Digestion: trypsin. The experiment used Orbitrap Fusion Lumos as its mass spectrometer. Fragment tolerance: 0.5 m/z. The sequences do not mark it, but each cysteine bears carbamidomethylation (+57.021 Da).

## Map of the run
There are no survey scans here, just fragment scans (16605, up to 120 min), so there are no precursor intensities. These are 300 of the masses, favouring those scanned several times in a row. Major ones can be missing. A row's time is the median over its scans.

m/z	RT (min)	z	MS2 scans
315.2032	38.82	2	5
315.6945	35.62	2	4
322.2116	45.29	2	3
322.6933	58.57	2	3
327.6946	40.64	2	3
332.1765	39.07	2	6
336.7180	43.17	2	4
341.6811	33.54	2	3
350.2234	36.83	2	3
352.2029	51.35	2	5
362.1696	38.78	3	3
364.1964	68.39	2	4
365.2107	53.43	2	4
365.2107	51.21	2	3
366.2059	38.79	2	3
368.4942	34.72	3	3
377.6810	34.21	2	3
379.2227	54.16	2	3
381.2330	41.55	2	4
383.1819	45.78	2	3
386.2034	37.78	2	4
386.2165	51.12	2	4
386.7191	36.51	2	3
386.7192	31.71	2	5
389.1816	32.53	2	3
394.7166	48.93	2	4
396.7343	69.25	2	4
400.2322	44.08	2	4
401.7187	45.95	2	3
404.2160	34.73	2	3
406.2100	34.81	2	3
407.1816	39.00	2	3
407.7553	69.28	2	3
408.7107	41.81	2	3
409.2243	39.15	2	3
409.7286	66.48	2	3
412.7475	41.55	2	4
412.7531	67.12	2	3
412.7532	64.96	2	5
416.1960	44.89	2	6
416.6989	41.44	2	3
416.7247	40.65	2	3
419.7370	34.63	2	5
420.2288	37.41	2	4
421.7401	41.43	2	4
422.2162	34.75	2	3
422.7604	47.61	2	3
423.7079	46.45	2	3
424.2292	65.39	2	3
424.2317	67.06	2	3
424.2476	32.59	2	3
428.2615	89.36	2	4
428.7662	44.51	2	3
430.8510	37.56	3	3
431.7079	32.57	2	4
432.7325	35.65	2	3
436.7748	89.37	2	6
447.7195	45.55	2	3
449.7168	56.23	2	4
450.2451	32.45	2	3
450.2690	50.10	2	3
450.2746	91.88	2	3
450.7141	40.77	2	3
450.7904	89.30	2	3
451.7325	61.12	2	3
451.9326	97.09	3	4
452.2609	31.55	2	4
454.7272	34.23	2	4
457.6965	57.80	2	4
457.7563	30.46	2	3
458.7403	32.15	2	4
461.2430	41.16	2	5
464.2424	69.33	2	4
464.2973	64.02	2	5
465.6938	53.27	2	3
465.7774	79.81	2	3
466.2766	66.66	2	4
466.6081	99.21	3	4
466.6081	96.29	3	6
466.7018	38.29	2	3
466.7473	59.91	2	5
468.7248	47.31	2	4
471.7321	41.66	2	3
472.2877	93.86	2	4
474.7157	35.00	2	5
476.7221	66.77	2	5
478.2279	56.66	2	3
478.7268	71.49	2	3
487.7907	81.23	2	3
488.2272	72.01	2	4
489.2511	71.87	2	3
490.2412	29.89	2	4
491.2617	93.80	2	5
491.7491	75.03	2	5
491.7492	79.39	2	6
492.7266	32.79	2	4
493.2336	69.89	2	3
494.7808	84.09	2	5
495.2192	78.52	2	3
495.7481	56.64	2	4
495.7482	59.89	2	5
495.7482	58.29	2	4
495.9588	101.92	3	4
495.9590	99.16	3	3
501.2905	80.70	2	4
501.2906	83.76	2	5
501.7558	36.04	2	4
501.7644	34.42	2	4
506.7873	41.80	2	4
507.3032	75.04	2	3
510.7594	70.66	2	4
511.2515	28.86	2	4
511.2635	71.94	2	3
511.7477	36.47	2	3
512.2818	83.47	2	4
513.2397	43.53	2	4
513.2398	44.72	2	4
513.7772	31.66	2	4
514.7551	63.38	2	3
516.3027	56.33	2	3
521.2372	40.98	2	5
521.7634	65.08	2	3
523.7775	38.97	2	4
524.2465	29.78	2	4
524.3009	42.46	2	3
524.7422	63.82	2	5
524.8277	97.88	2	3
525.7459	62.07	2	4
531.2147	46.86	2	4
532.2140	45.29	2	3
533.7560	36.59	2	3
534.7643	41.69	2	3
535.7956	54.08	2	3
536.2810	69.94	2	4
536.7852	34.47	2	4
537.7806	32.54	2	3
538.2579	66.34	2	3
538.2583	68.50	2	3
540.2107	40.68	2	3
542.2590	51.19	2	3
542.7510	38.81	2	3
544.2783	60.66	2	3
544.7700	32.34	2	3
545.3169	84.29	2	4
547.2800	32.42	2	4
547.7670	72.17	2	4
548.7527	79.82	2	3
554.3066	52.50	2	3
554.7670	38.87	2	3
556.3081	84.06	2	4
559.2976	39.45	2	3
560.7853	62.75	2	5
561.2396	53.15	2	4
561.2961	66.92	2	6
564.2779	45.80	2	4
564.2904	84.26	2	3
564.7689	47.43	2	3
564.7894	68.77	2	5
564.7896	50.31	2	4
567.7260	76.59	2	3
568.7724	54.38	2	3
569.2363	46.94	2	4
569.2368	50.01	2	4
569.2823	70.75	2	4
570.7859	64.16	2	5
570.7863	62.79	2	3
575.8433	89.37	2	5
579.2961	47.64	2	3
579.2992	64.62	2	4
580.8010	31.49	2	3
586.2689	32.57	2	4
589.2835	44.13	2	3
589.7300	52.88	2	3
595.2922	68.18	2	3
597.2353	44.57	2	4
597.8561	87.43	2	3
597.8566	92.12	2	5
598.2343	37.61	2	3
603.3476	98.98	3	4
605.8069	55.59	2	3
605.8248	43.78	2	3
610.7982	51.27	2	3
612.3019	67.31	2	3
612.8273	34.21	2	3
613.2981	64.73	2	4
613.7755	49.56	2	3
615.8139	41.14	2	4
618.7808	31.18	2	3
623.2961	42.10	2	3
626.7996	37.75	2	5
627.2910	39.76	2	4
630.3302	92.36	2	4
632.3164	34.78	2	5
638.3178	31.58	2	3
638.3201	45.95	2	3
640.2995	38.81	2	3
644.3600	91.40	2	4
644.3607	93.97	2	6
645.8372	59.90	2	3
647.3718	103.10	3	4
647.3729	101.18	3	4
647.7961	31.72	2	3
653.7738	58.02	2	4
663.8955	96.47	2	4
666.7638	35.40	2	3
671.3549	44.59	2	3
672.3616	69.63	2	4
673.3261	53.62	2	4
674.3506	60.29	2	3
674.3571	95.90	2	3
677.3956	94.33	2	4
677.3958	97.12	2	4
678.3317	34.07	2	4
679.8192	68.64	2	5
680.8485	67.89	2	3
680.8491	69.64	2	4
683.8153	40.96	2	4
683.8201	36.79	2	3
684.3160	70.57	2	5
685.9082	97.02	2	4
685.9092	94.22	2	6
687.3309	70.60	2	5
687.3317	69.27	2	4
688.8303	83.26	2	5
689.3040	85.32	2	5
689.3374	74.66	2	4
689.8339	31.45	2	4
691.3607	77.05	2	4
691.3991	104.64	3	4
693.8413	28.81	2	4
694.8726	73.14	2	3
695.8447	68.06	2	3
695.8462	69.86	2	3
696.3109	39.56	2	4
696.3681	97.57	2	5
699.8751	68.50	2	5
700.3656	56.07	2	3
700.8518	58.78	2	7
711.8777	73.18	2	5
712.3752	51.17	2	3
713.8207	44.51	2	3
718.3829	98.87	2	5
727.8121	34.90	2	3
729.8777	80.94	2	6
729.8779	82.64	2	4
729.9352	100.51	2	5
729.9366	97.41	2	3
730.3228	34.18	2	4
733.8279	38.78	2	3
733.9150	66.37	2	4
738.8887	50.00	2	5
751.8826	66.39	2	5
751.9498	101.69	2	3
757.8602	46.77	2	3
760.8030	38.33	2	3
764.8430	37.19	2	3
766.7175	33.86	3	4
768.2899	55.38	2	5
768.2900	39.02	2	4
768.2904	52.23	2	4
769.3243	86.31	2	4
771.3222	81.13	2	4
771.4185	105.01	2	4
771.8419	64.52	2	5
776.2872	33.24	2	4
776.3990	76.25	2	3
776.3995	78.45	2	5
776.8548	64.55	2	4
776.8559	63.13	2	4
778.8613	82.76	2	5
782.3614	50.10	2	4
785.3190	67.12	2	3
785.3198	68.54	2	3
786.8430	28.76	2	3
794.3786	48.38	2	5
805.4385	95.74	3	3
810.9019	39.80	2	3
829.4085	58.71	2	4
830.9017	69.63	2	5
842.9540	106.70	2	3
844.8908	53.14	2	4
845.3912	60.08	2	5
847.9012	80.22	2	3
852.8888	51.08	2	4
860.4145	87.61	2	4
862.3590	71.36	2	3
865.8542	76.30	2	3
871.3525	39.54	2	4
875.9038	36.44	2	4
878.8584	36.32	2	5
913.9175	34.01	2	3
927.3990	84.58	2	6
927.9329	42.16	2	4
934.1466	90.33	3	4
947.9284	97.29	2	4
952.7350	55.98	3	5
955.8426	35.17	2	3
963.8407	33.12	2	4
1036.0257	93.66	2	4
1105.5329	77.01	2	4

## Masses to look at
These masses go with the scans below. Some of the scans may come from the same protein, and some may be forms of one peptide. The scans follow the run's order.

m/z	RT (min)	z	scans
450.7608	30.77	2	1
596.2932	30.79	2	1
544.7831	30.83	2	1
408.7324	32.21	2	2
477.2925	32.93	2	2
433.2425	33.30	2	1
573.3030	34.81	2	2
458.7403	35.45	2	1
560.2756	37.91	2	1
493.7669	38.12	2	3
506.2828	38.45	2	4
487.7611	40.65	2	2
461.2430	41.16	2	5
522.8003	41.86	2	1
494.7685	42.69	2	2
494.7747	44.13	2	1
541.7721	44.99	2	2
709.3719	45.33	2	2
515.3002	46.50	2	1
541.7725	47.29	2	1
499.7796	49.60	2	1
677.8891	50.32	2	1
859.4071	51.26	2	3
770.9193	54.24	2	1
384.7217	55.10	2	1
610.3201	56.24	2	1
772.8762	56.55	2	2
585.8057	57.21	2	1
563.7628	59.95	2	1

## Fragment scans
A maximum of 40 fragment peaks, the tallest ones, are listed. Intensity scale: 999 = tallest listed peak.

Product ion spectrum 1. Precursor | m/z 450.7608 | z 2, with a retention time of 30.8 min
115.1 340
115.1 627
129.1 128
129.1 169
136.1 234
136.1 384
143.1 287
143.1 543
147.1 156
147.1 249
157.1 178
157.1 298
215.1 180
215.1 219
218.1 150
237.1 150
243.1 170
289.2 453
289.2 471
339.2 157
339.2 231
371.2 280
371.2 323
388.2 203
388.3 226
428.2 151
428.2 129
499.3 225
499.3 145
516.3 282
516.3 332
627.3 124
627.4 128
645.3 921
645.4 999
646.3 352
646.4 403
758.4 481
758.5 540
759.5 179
Annotated peaks:
ion	m/z
y1 +K	147.1
y2 +A	218.1
y3 +A	289.2
y4 +V	388.3
y5 +Q	516.3
y6 +E	645.4
y7 +I	758.5
b2 +AA	143.1
y1-H2O	129.1
y5-NH3	499.3
y6-H2O	627.4
a2	115.1
y6 13C	646.3
y7 13C	759.5
Leading candidate: AAIEQVAAK, firm

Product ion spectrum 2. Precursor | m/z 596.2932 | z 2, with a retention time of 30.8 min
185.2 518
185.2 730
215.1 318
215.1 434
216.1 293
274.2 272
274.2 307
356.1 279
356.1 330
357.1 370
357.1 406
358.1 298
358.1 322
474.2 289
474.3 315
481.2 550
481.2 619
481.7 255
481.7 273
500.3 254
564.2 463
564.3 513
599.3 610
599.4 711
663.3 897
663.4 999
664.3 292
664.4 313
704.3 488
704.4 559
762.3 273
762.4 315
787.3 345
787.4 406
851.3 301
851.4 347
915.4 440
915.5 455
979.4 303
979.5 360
Annotated peaks:
ion	m/z
y4	564.3
y5 +V	663.4
y6 +V	762.4
b2 +VD	215.1
y5 13C	664.3
Leading candidate: VDTNVVM[Oxidation]NQR, good

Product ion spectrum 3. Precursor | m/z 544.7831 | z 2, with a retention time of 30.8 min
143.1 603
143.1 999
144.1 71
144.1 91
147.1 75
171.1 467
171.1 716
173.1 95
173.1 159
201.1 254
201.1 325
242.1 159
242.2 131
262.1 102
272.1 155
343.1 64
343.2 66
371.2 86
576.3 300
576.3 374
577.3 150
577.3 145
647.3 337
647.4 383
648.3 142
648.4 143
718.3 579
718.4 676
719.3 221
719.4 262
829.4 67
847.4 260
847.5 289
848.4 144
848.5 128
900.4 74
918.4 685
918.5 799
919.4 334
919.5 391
Annotated peaks:
ion	m/z
y1 +K	147.1
y2 +D	262.1
y6	576.3
y7 +A	647.4
y8 +A	718.4
y9 +E	847.5
y10 +A	918.5
b2 +AV	171.1
b3 +A	242.1
b4 +E	371.2
y9-H2O	829.4
y10-H2O	900.4
a2	143.1
a4	343.2
y6 13C	577.3
y7 13C	648.3
y8 13C	719.3
y9 13C	848.4
y10 13C	919.4
Leading candidate: AVAEAAGGSLDK, firm

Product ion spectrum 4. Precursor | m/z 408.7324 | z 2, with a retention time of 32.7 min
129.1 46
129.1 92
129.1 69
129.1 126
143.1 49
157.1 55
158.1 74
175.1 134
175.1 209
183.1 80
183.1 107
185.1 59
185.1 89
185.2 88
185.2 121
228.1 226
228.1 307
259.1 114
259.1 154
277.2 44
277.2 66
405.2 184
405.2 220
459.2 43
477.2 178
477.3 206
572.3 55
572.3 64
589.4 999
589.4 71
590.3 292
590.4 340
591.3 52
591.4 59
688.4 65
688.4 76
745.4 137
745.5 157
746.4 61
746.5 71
Annotated peaks:
ion	m/z
y1 +R	175.1
y3 +ET	405.2
y5 +LA	589.4
y6 +V	688.4
y7 +G	745.5
b2 +AG	129.1
b3 +V	228.1
y1-H2O	157.1
y1-NH3	158.1
y2-NH3	259.1
y4-NH3	459.2
y5-NH3	572.3
y7 13C	746.4
Leading candidate: AGVLAETR, firm

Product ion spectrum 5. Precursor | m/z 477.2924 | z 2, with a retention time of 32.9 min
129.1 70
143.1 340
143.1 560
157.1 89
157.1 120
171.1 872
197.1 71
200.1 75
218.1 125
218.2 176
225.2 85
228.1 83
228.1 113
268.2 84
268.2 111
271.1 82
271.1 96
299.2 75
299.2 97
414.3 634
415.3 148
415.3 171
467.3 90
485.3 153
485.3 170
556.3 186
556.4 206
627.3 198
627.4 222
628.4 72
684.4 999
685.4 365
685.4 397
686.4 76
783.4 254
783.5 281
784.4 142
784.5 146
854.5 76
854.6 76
Annotated peaks:
ion	m/z
y2 +AK	218.2
y4 +PV	414.3
y5 +A	485.3
y6 +A	556.4
y7 +A	627.4
y8 +G	684.4
y9 +V	783.5
y10 +A	854.6
b2 +VA	171.1
y1-H2O	129.1
y2-H2O	200.1
y5-H2O	467.3
a2	143.1
a4 or y3-H2O	299.2
y4 13C	415.3
y7 13C	628.4
y8 13C	685.4
y9 13C	784.4
Leading candidate: VAVGAAAPVAK, firm

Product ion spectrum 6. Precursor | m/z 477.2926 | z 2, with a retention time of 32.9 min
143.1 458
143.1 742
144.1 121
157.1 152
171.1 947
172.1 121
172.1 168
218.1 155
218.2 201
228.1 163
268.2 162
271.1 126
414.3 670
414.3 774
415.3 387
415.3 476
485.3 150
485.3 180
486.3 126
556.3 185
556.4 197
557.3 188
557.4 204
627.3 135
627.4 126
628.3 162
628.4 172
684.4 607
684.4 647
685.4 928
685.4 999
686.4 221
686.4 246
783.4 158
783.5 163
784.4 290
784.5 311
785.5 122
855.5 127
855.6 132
The same precursor as scan 5 and at about the same time. Recurring here: that scan's b2, y2, y4, y5, y6, y7, y8 and y9.
Annotated peaks:
ion	m/z
y2 +AK	218.2
y4 +PV	414.3
y5 +A	485.3
y6 +A	556.4
y7 +A	627.3
y8 +G	684.4
y9 +V	783.5
b2 +VA	171.1
a2	143.1
Leading candidate: VAVGAAAPVAK, firm

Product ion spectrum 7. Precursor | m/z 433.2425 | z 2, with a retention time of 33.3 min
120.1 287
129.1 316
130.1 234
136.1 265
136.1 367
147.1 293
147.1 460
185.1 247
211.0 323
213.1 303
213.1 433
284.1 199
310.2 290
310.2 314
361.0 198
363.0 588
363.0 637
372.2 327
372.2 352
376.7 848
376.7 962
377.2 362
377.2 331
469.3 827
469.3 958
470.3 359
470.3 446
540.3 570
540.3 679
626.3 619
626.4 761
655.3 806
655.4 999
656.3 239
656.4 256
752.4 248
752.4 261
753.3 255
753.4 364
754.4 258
Annotated peaks:
ion	m/z
y1 +K	147.1
y4 +PGA	372.2
y5 +P	469.3
y6 +A	540.3
y7 +D	655.4
y8 +P	752.4
y8 2+	376.7
y1-H2O	129.1
y5 13C	470.3
y7 13C	656.3
Leading candidate: LPDAPPGAK, firm

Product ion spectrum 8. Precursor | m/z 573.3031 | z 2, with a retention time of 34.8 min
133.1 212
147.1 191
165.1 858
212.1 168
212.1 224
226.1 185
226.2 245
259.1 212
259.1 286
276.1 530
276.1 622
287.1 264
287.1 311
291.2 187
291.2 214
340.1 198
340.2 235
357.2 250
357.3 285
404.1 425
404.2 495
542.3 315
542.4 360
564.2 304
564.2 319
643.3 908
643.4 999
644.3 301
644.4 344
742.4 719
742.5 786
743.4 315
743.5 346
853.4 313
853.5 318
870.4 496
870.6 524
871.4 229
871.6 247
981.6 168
Annotated peaks:
ion	m/z
y1 +K	147.1
y3 +LP	357.3
y5 +GQ	542.4
y6 +T	643.4
y7 +V	742.5
y8 +Q	870.6
b2 +M[Oxidation]Q	276.1
b3 +Q	404.2
y2-H2O	226.2
y3-NH3	340.2
b2-NH3	259.1
y9-NH3 or b9-H2O	981.6
prec-H2O 2+	564.2
y6 13C	644.3
y7 13C	743.4
y8 13C	871.4
Leading candidate: M[Oxidation]QQVTGQLPK, firm

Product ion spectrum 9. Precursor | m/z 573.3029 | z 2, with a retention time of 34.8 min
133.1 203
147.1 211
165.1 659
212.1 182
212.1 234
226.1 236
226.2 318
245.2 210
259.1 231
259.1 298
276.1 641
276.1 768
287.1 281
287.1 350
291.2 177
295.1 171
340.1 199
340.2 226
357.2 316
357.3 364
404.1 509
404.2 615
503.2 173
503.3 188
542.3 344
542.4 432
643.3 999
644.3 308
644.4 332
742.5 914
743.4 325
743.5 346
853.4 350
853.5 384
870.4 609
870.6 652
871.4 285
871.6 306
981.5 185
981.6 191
The same precursor as scan 8 and at about the same time. Recurring here: that scan's b2, b3, y1, y3, y5, y6, y7 and y8.
Annotated peaks:
ion	m/z
y1 +K	147.1
y3 +LP	357.3
y5 +GQ	542.4
y6 +T	643.3
y7 +V	742.5
y8 +Q	870.6
b2 +M[Oxidation]Q	276.1
b3 +Q	404.2
b4 +V	503.3
y2-H2O	226.2
y3-NH3	340.2
b2-NH3	259.1
b9-H2O	981.5
y6 13C	644.3
y7 13C	743.4
y8 13C	871.4
Leading candidate: M[Oxidation]QQVTGQLPK, firm

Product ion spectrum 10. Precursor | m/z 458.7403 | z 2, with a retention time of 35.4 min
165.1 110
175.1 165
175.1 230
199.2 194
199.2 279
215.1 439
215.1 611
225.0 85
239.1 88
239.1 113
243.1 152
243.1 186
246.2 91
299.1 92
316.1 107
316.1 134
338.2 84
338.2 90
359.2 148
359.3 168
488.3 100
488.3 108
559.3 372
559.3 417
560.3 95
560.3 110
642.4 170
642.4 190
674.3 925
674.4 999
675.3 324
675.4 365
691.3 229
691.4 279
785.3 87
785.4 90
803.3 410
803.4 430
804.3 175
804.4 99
Annotated peaks:
ion	m/z
y1 +R	175.1
y2 +A	246.2
y3 +I	359.3
y4 +E	488.3
y5 +A	559.3
y6 +D	674.4
b2 +EL	243.1
b2-H2O	225.0
a2	215.1
y5 13C	560.3
y6 13C	675.3
Leading candidate: ELDAEIAR, good; else LDEAELAR, speculative

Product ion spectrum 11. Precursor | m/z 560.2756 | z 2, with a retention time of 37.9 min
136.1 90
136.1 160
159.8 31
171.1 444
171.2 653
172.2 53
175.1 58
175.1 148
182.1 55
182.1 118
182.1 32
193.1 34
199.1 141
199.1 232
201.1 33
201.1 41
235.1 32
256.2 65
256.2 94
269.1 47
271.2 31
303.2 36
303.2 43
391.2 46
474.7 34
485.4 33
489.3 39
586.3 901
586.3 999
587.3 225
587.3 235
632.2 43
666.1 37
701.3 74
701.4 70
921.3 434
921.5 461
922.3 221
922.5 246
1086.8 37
Annotated peaks:
ion	m/z
y1 +R	175.1
y3 +GA	303.2
y5 +GE	489.3
y6 +P	586.3
y7 +D	701.3
y9 +GY	921.5
b2 +VV	199.1
b3 +G	256.2
b2-NH3	182.1
a2	171.2
a4	391.2
imm Y	136.1
y6 13C	587.3
y9 13C	922.3
Leading candidate: VVGYDPGEGAR, firm

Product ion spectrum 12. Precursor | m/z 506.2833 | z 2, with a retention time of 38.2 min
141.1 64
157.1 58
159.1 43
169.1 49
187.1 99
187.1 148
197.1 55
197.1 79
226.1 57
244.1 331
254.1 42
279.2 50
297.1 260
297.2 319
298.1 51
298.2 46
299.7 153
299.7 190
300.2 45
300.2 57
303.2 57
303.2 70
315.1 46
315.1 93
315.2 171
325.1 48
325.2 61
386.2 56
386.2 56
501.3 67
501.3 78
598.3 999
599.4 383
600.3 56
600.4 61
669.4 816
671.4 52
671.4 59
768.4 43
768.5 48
Annotated peaks:
ion	m/z
y3 +GAR	303.2
y5 +VV	501.3
y6 +P	598.3
y6 2+	299.7
y7 +A	669.4
y8 +V	768.5
b2 +AD	187.1
b3 +G	244.1
y1-H2O	157.1
b2-H2O	169.1
b3-H2O	226.1
b4-H2O	325.2
a2	159.1
a4	315.2
a5	386.2
y6 13C	599.4
Leading candidate: ADGVAPVVGAR, firm

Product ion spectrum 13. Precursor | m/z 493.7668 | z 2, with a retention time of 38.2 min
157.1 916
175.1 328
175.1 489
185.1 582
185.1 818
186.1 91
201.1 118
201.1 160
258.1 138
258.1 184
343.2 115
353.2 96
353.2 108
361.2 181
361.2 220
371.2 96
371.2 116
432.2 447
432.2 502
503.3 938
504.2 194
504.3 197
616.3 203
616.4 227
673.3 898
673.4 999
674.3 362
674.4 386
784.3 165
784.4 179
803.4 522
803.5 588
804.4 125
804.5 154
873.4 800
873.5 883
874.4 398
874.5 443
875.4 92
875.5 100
Annotated peaks:
ion	m/z
y1 +R	175.1
y3 +AD	361.2
y4 +A	432.2
y5 +A	503.3
y6 +L	616.4
y7 +G	673.4
y9 +AE	873.5
b2 +IA	185.1
b4 +EG	371.2
b4-H2O	353.2
a2 or y1-H2O	157.1
a4 or y3-H2O	343.2
y8-H2O or a9	784.3
y5 13C	504.2
y7 13C	674.3
y9 13C	874.4
Leading candidate: IAEGLAAADR, firm

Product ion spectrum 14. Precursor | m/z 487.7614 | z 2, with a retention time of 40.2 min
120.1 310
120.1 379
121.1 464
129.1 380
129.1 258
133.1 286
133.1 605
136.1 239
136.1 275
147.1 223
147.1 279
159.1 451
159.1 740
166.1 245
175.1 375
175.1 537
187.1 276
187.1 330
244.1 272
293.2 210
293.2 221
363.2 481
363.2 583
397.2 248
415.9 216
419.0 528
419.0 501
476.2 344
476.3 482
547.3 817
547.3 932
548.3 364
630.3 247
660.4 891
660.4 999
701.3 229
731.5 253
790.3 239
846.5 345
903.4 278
Annotated peaks:
ion	m/z
y1 +K	147.1
y3 +SE	363.2
y4 +L	476.3
y5 +A	547.3
y6 +I	660.4
y7 +A	731.5
y8 +D	846.5
y9 +G	903.4
b2 +AG	129.1
b3 +D	244.1
y5 13C	548.3
Leading candidate: AGDAIALSEK, firm

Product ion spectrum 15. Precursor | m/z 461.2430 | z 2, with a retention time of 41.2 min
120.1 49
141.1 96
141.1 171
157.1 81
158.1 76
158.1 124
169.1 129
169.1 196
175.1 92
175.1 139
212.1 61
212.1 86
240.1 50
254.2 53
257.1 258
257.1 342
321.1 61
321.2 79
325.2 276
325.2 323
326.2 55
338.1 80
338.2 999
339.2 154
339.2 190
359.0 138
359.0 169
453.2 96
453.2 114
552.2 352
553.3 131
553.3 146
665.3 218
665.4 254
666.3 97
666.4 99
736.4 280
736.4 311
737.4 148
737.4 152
Annotated peaks:
ion	m/z
y1 +R	175.1
y2 +Y	338.2
y3 +D	453.2
y4 +V	552.2
y5 +I	665.4
y6 +A	736.4
b3 +ANA	257.1
y1-H2O	157.1
y2-NH3	321.2
b2-NH3	169.1
b3-NH3	240.1
a2 or y1-NH3	158.1
y4 13C	553.3
y5 13C	666.3
y6 13C	737.4
Leading candidate: ANAIVDYR, firm

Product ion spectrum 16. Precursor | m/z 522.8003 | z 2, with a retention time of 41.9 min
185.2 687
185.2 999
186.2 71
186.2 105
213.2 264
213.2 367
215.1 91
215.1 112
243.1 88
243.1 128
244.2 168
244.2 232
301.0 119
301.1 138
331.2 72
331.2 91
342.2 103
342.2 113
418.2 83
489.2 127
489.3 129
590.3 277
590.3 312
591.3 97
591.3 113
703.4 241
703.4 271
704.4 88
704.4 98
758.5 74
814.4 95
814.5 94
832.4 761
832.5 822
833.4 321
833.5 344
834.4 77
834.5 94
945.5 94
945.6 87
Annotated peaks:
ion	m/z
y2 +PK	244.2
y3 +S	331.2
y4 +S	418.2
y5 +A	489.3
y6 +T	590.3
y7 +I	703.4
y8 +E	832.5
y9 +I	945.5
b2 +VI	213.2
b3 +E	342.2
y8-H2O	814.5
a2	185.2
y6 13C	591.3
y7 13C	704.4
y8 13C	833.4
Leading candidate: VIEITASSPK, firm

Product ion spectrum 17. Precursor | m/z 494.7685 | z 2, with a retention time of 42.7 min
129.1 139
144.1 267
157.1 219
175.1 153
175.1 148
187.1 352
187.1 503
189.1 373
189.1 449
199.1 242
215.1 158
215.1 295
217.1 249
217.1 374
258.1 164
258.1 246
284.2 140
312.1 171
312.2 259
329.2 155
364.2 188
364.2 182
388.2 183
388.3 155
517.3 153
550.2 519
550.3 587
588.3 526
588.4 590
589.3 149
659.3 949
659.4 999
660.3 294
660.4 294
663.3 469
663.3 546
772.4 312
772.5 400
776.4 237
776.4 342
Annotated peaks:
ion	m/z
y3 +QLK	388.2
y4 +E	517.3
y5 +A	588.4
y6 +A	659.4
y7 +L	772.5
b2 +DT	217.1
y1-H2O	129.1
b2-H2O	199.1
b3-H2O	312.2
a2	189.1
y5 13C	589.3
y6 13C	660.3
Leading candidate: DTLAAEQLK, firm

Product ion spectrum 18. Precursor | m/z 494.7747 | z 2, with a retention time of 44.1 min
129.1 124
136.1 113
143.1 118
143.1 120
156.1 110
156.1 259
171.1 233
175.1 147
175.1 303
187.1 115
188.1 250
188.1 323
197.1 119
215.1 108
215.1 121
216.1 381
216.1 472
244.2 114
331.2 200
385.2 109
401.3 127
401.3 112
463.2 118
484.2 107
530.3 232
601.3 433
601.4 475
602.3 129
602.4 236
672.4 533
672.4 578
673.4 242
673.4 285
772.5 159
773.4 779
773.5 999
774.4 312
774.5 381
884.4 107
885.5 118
Annotated peaks:
ion	m/z
y1 +R	175.1
y3 +IL	401.3
y4 +E	530.3
y5 +A	601.4
y6 +A	672.4
y7 +T	773.5
b2 +NT	216.1
a2	188.1
y5 13C	602.3
y6 13C	673.4
y7 13C	774.4
Leading candidate: NTTAAEILR, firm

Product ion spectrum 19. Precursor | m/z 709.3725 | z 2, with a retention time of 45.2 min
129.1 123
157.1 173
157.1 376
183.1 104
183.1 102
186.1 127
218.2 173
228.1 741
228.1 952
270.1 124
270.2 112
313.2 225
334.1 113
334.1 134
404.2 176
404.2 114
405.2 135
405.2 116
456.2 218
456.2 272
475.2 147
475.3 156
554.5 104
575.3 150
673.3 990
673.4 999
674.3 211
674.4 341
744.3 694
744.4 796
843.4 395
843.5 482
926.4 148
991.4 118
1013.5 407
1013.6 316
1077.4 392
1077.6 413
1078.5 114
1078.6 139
Annotated peaks:
ion	m/z
y2 +AK	218.2
y4 +AD	404.2
y5 +A	475.3
y7 +PT	673.4
y8 +A	744.4
y9 +V	843.5
y11 +SM[Oxidation]	1077.6
b2 +VG	157.1
b3 +A	228.1
b6 +LSM[Oxidation]	575.3
a4	313.2
a2 or y1-H2O	129.1
y11 13C	1078.5
Leading candidate: VGALSM[Oxidation]VAPTAADAK, firm

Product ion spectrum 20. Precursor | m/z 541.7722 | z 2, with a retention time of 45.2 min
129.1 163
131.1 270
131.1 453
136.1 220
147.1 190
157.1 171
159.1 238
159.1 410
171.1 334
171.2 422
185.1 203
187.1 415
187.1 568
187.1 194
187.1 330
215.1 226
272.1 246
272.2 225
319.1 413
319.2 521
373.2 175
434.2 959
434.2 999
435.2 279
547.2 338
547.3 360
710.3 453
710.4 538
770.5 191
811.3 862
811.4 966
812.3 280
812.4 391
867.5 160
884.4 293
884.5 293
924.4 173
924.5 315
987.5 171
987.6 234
Annotated peaks:
ion	m/z
y1 +K	147.1
y3 +GD	319.2
y4 +D	434.2
y5 +I	547.3
y6 +Y	710.4
y7 +T	811.4
y8 +I	924.5
b2 +SA	159.1
b3 +I	272.1
b4 +T	373.2
y1-H2O	129.1
a2	131.1
imm Y	136.1
y4 13C	435.2
y7 13C	812.3
Leading candidate: SAITYIDGDK, firm

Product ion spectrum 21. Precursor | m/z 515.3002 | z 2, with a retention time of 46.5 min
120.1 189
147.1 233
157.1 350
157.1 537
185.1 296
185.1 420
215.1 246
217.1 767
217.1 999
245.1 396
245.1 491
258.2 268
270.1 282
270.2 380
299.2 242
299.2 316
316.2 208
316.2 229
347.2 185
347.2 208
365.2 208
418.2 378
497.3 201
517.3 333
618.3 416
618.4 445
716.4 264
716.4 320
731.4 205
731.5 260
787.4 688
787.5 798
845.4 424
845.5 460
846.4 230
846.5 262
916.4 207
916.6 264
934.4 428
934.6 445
Annotated peaks:
ion	m/z
y1 +K	147.1
y4 +LEQ	517.3
y5 +T	618.4
y6 +L	731.5
y7 +N	845.5
y8 +A	916.6
b2 +LA	185.1
b3 +N	299.2
y2-NH3	258.2
a2	157.1
y7 13C	846.4
Leading candidate: LANLTLEQK, firm

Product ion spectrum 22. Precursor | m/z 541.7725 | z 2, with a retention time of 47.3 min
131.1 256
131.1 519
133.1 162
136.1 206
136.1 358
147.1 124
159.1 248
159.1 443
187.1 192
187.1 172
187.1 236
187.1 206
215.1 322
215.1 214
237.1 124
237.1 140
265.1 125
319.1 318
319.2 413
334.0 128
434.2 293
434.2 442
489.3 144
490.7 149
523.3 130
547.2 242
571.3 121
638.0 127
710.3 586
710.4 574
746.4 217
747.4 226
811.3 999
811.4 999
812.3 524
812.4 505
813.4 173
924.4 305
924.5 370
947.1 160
The same precursor as scan 20, but 2 min later. The peaks in common include scan 20's b2, y1, y3, y4, y5, y6, y7 and y8.
Annotated peaks:
ion	m/z
y1 +K	147.1
y3 +GD	319.2
y4 +D	434.2
y5 +I	547.2
y6 +Y	710.3
y7 +T	811.4
y8 +I	924.5
b2 +SA	159.1
y5-H2O 2+	265.1
y9-H2O 2+	489.3
b7-H2O	746.4
a2	131.1
imm Y	136.1
y7 13C	812.3
Leading candidate: SAITYIDGDK, firm

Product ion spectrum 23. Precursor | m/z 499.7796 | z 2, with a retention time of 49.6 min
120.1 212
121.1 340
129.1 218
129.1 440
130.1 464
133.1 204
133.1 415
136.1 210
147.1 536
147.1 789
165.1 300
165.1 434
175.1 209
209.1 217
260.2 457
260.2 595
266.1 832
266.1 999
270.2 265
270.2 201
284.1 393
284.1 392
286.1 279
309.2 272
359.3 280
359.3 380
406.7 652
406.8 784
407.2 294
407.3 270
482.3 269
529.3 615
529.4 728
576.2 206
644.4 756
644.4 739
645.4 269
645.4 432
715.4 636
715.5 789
Annotated peaks:
ion	m/z
y1 +K	147.1
y2 +L	260.2
y3 +V	359.3
y5 +GI	529.4
y6 +D	644.4
y7 +A	715.5
y8 2+ +P	406.8
b3 +EGP	284.1
y1-H2O	129.1
b3-H2O	266.1
Leading candidate: EGPADGIVLK, firm

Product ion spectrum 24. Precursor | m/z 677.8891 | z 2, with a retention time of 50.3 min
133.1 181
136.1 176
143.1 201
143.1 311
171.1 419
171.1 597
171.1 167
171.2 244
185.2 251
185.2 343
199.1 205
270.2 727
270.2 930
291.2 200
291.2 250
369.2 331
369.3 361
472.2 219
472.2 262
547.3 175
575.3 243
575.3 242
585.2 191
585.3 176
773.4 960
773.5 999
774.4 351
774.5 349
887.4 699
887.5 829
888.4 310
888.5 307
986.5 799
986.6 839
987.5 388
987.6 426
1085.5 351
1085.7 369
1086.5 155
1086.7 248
Annotated peaks:
ion	m/z
y5	547.3
y7 +PE	773.5
y8 +N	887.5
y9 +V	986.6
y10 +V	1085.7
b2 +AV	171.1
b3 +V	270.2
b4 +V	369.3
a2	143.1
y7 13C	774.4
y8 13C	888.4
y9 13C	987.5
y10 13C	1086.5
Leading candidate: AVVVVNPEVSSVR, firm

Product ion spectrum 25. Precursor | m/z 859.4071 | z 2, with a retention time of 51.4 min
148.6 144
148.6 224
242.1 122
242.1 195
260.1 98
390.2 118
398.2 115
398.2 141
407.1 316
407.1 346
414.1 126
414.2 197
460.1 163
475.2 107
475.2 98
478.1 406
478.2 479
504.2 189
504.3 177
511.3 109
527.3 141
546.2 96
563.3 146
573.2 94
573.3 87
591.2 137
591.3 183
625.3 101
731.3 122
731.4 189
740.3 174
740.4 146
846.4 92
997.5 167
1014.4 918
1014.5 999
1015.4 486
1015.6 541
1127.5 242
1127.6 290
Annotated peaks:
ion	m/z
y4	390.2
y5 +N	504.2
y7 +NI	731.4
y8 +D	846.4
y10 +PA	1014.5
y11 +I	1127.6
b3 +DSG	260.1
b4 +M[Oxidation]	407.1
b5 +A	478.2
b6 +I	591.3
y10-NH3	997.5
b3-H2O	242.1
b5-H2O	460.1
b6-H2O	573.2
a6	563.3
y10 13C	1015.4
Leading candidate: DSGM[Oxidation]AIIPADNINDGAK, firm

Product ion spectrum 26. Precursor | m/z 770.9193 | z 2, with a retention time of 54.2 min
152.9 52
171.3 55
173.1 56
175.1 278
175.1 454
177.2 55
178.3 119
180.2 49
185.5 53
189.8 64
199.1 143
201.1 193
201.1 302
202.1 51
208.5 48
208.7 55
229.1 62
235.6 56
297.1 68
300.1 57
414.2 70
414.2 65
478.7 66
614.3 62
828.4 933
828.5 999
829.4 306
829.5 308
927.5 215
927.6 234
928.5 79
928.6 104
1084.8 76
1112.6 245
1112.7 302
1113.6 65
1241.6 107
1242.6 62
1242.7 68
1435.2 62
Annotated peaks:
ion	m/z
y1 +R	175.1
y7	828.5
y8 +V	927.6
y10 +GQ	1112.7
y11 +E	1241.6
b2 +AE	201.1
b3 +V	300.1
b6 +EGQ	614.3
a2	173.1
y7 13C	829.4
y8 13C	928.5
y10 13C	1113.6
y11 13C	1242.6
Leading candidate: AEVEGQVPIQTLTR, good

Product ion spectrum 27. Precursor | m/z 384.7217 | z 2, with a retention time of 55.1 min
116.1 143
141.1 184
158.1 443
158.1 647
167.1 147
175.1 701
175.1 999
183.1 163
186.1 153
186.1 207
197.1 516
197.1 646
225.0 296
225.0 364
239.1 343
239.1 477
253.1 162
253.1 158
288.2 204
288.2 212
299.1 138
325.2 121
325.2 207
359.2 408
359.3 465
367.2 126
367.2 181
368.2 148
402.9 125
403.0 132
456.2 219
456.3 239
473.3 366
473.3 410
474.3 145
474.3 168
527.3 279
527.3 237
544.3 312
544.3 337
Annotated peaks:
ion	m/z
y1 +R	175.1
y2 +I	288.2
y3 +A	359.3
y4 +N	473.3
y5 +A	544.3
b2 +[Gln->pyro-Glu]-QL	225.0
y4-NH3	456.3
y5-NH3	527.3
a2	197.1
y4 13C	474.3
Leading candidate: [Gln->pyro-Glu]-QLANAIR, firm

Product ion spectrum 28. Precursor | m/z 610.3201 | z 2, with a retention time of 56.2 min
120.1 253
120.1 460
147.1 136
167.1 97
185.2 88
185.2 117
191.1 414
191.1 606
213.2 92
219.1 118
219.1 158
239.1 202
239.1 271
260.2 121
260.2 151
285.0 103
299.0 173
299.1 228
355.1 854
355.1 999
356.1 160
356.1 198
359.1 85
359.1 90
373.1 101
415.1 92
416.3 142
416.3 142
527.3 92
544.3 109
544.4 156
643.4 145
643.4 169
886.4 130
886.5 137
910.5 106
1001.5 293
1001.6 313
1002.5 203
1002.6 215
Annotated peaks:
ion	m/z
y1 +K	147.1
y2 +L	260.2
y3 +V	359.1
y4 +G	416.3
y5 +Q	544.4
y6 +V	643.4
y8 +DQ	886.5
y9 +D	1001.6
b2 +AF	219.1
y5-NH3	527.3
a2	191.1
imm F	120.1
y9 13C	1002.5
Leading candidate: AFDDQVQGVLK, firm

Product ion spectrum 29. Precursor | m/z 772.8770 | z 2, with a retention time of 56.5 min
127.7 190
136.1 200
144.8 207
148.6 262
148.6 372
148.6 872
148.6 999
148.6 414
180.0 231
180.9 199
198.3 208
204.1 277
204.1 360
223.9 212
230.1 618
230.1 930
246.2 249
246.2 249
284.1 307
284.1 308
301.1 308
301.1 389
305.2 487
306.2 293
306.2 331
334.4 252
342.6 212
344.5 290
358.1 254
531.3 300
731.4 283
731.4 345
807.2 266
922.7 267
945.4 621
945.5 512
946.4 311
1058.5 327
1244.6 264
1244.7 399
Annotated peaks:
ion	m/z
y2 +VK	246.2
y5 +GDI	531.3
y7 +AE	731.4
y9 +DV	945.4
y10 +I	1058.5
y12 +GE	1244.7
b2 +ND	230.1
b3 +A	301.1
b4 +G	358.1
b3-NH3	284.1
Leading candidate: NDAGEIDVAEGDIVK, firm

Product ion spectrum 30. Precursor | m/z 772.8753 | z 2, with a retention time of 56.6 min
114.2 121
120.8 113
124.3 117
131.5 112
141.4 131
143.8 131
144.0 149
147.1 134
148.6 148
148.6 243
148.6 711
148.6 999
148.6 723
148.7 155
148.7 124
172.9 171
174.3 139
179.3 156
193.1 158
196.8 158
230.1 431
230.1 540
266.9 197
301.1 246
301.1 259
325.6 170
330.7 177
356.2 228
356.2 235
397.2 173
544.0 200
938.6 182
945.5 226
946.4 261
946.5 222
Same precursor as scan 29 and at about the same time. Recurring here: that scan's b2, b3 and y9.
Annotated peaks:
ion	m/z
y1 +K	147.1
y9	945.5
b2 +ND	230.1
b3 +A	301.1
Leading candidate: NDAGEIDVAEGDIVK, good

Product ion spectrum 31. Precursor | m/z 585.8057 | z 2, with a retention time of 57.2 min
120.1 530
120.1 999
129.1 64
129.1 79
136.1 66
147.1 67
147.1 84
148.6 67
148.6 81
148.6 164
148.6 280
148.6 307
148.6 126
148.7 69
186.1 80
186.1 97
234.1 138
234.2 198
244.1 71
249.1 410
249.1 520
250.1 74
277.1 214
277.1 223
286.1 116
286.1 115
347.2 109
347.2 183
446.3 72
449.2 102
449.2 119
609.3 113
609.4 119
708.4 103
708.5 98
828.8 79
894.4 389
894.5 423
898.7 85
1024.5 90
Annotated peaks:
ion	m/z
y1 +K	147.1
y2 +S	234.2
y3 +L	347.2
y4 +V	446.3
y5 +Y	609.4
y6 +V	708.4
y8 +GE	894.5
b2 +FE	277.1
b9	1024.5
y1-H2O	129.1
a2	249.1
imm Y	136.1
Leading candidate: FEGEVYVLSK, firm

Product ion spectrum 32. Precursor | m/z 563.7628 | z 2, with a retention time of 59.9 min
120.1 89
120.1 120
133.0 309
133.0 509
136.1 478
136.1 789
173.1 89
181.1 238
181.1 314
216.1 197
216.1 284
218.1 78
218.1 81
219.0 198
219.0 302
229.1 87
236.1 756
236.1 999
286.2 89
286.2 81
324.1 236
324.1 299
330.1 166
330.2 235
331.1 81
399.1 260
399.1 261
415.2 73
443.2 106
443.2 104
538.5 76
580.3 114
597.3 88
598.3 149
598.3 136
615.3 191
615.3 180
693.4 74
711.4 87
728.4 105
Annotated peaks:
ion	m/z
y2 +CG	236.1
y3 +Y	399.1
b2 +TN	216.1
b3 +N	330.2
b4 +I	443.2
b6 +TA	615.3
b7 +I	728.4
y2-H2O	218.1
b6-H2O	597.3
b6-NH3	598.3
b7-NH3	711.4
a4	415.2
imm Y	136.1
Leading candidate: TNNITAIYCG, firm

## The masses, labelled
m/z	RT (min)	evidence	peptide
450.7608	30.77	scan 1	AAIEQVAAK
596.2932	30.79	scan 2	VDTNVVM[Oxidation]NQR
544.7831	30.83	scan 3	AVAEAAGGSLDK
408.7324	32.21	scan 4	AGVLAETR
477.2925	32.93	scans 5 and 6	VAVGAAAPVAK
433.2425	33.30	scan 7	LPDAPPGAK
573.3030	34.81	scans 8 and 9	M[Oxidation]QQVTGQLPK
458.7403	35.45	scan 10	ELDAEIAR
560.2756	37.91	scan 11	VVGYDPGEGAR
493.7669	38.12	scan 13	IAEGLAAADR
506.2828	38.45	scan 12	ADGVAPVVGAR
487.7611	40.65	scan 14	AGDAIALSEK
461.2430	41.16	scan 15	ANAIVDYR
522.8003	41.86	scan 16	VIEITASSPK
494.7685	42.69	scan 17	DTLAAEQLK
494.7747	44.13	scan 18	NTTAAEILR
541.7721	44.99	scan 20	SAITYIDGDK
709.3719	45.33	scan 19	VGALSM[Oxidation]VAPTAADAK
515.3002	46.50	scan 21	LANLTLEQK
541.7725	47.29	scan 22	SAITYIDGDK
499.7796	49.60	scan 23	EGPADGIVLK
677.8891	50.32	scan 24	AVVVVNPEVSSVR
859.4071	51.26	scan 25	DSGM[Oxidation]AIIPADNINDGAK
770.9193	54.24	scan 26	AEVEGQVPIQTLTR
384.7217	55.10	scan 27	[Gln->pyro-Glu]-QLANAIR
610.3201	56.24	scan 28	AFDDQVQGVLK
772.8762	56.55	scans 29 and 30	NDAGEIDVAEGDIVK
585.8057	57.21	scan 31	FEGEVYVLSK
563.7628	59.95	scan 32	TNNITAIYCG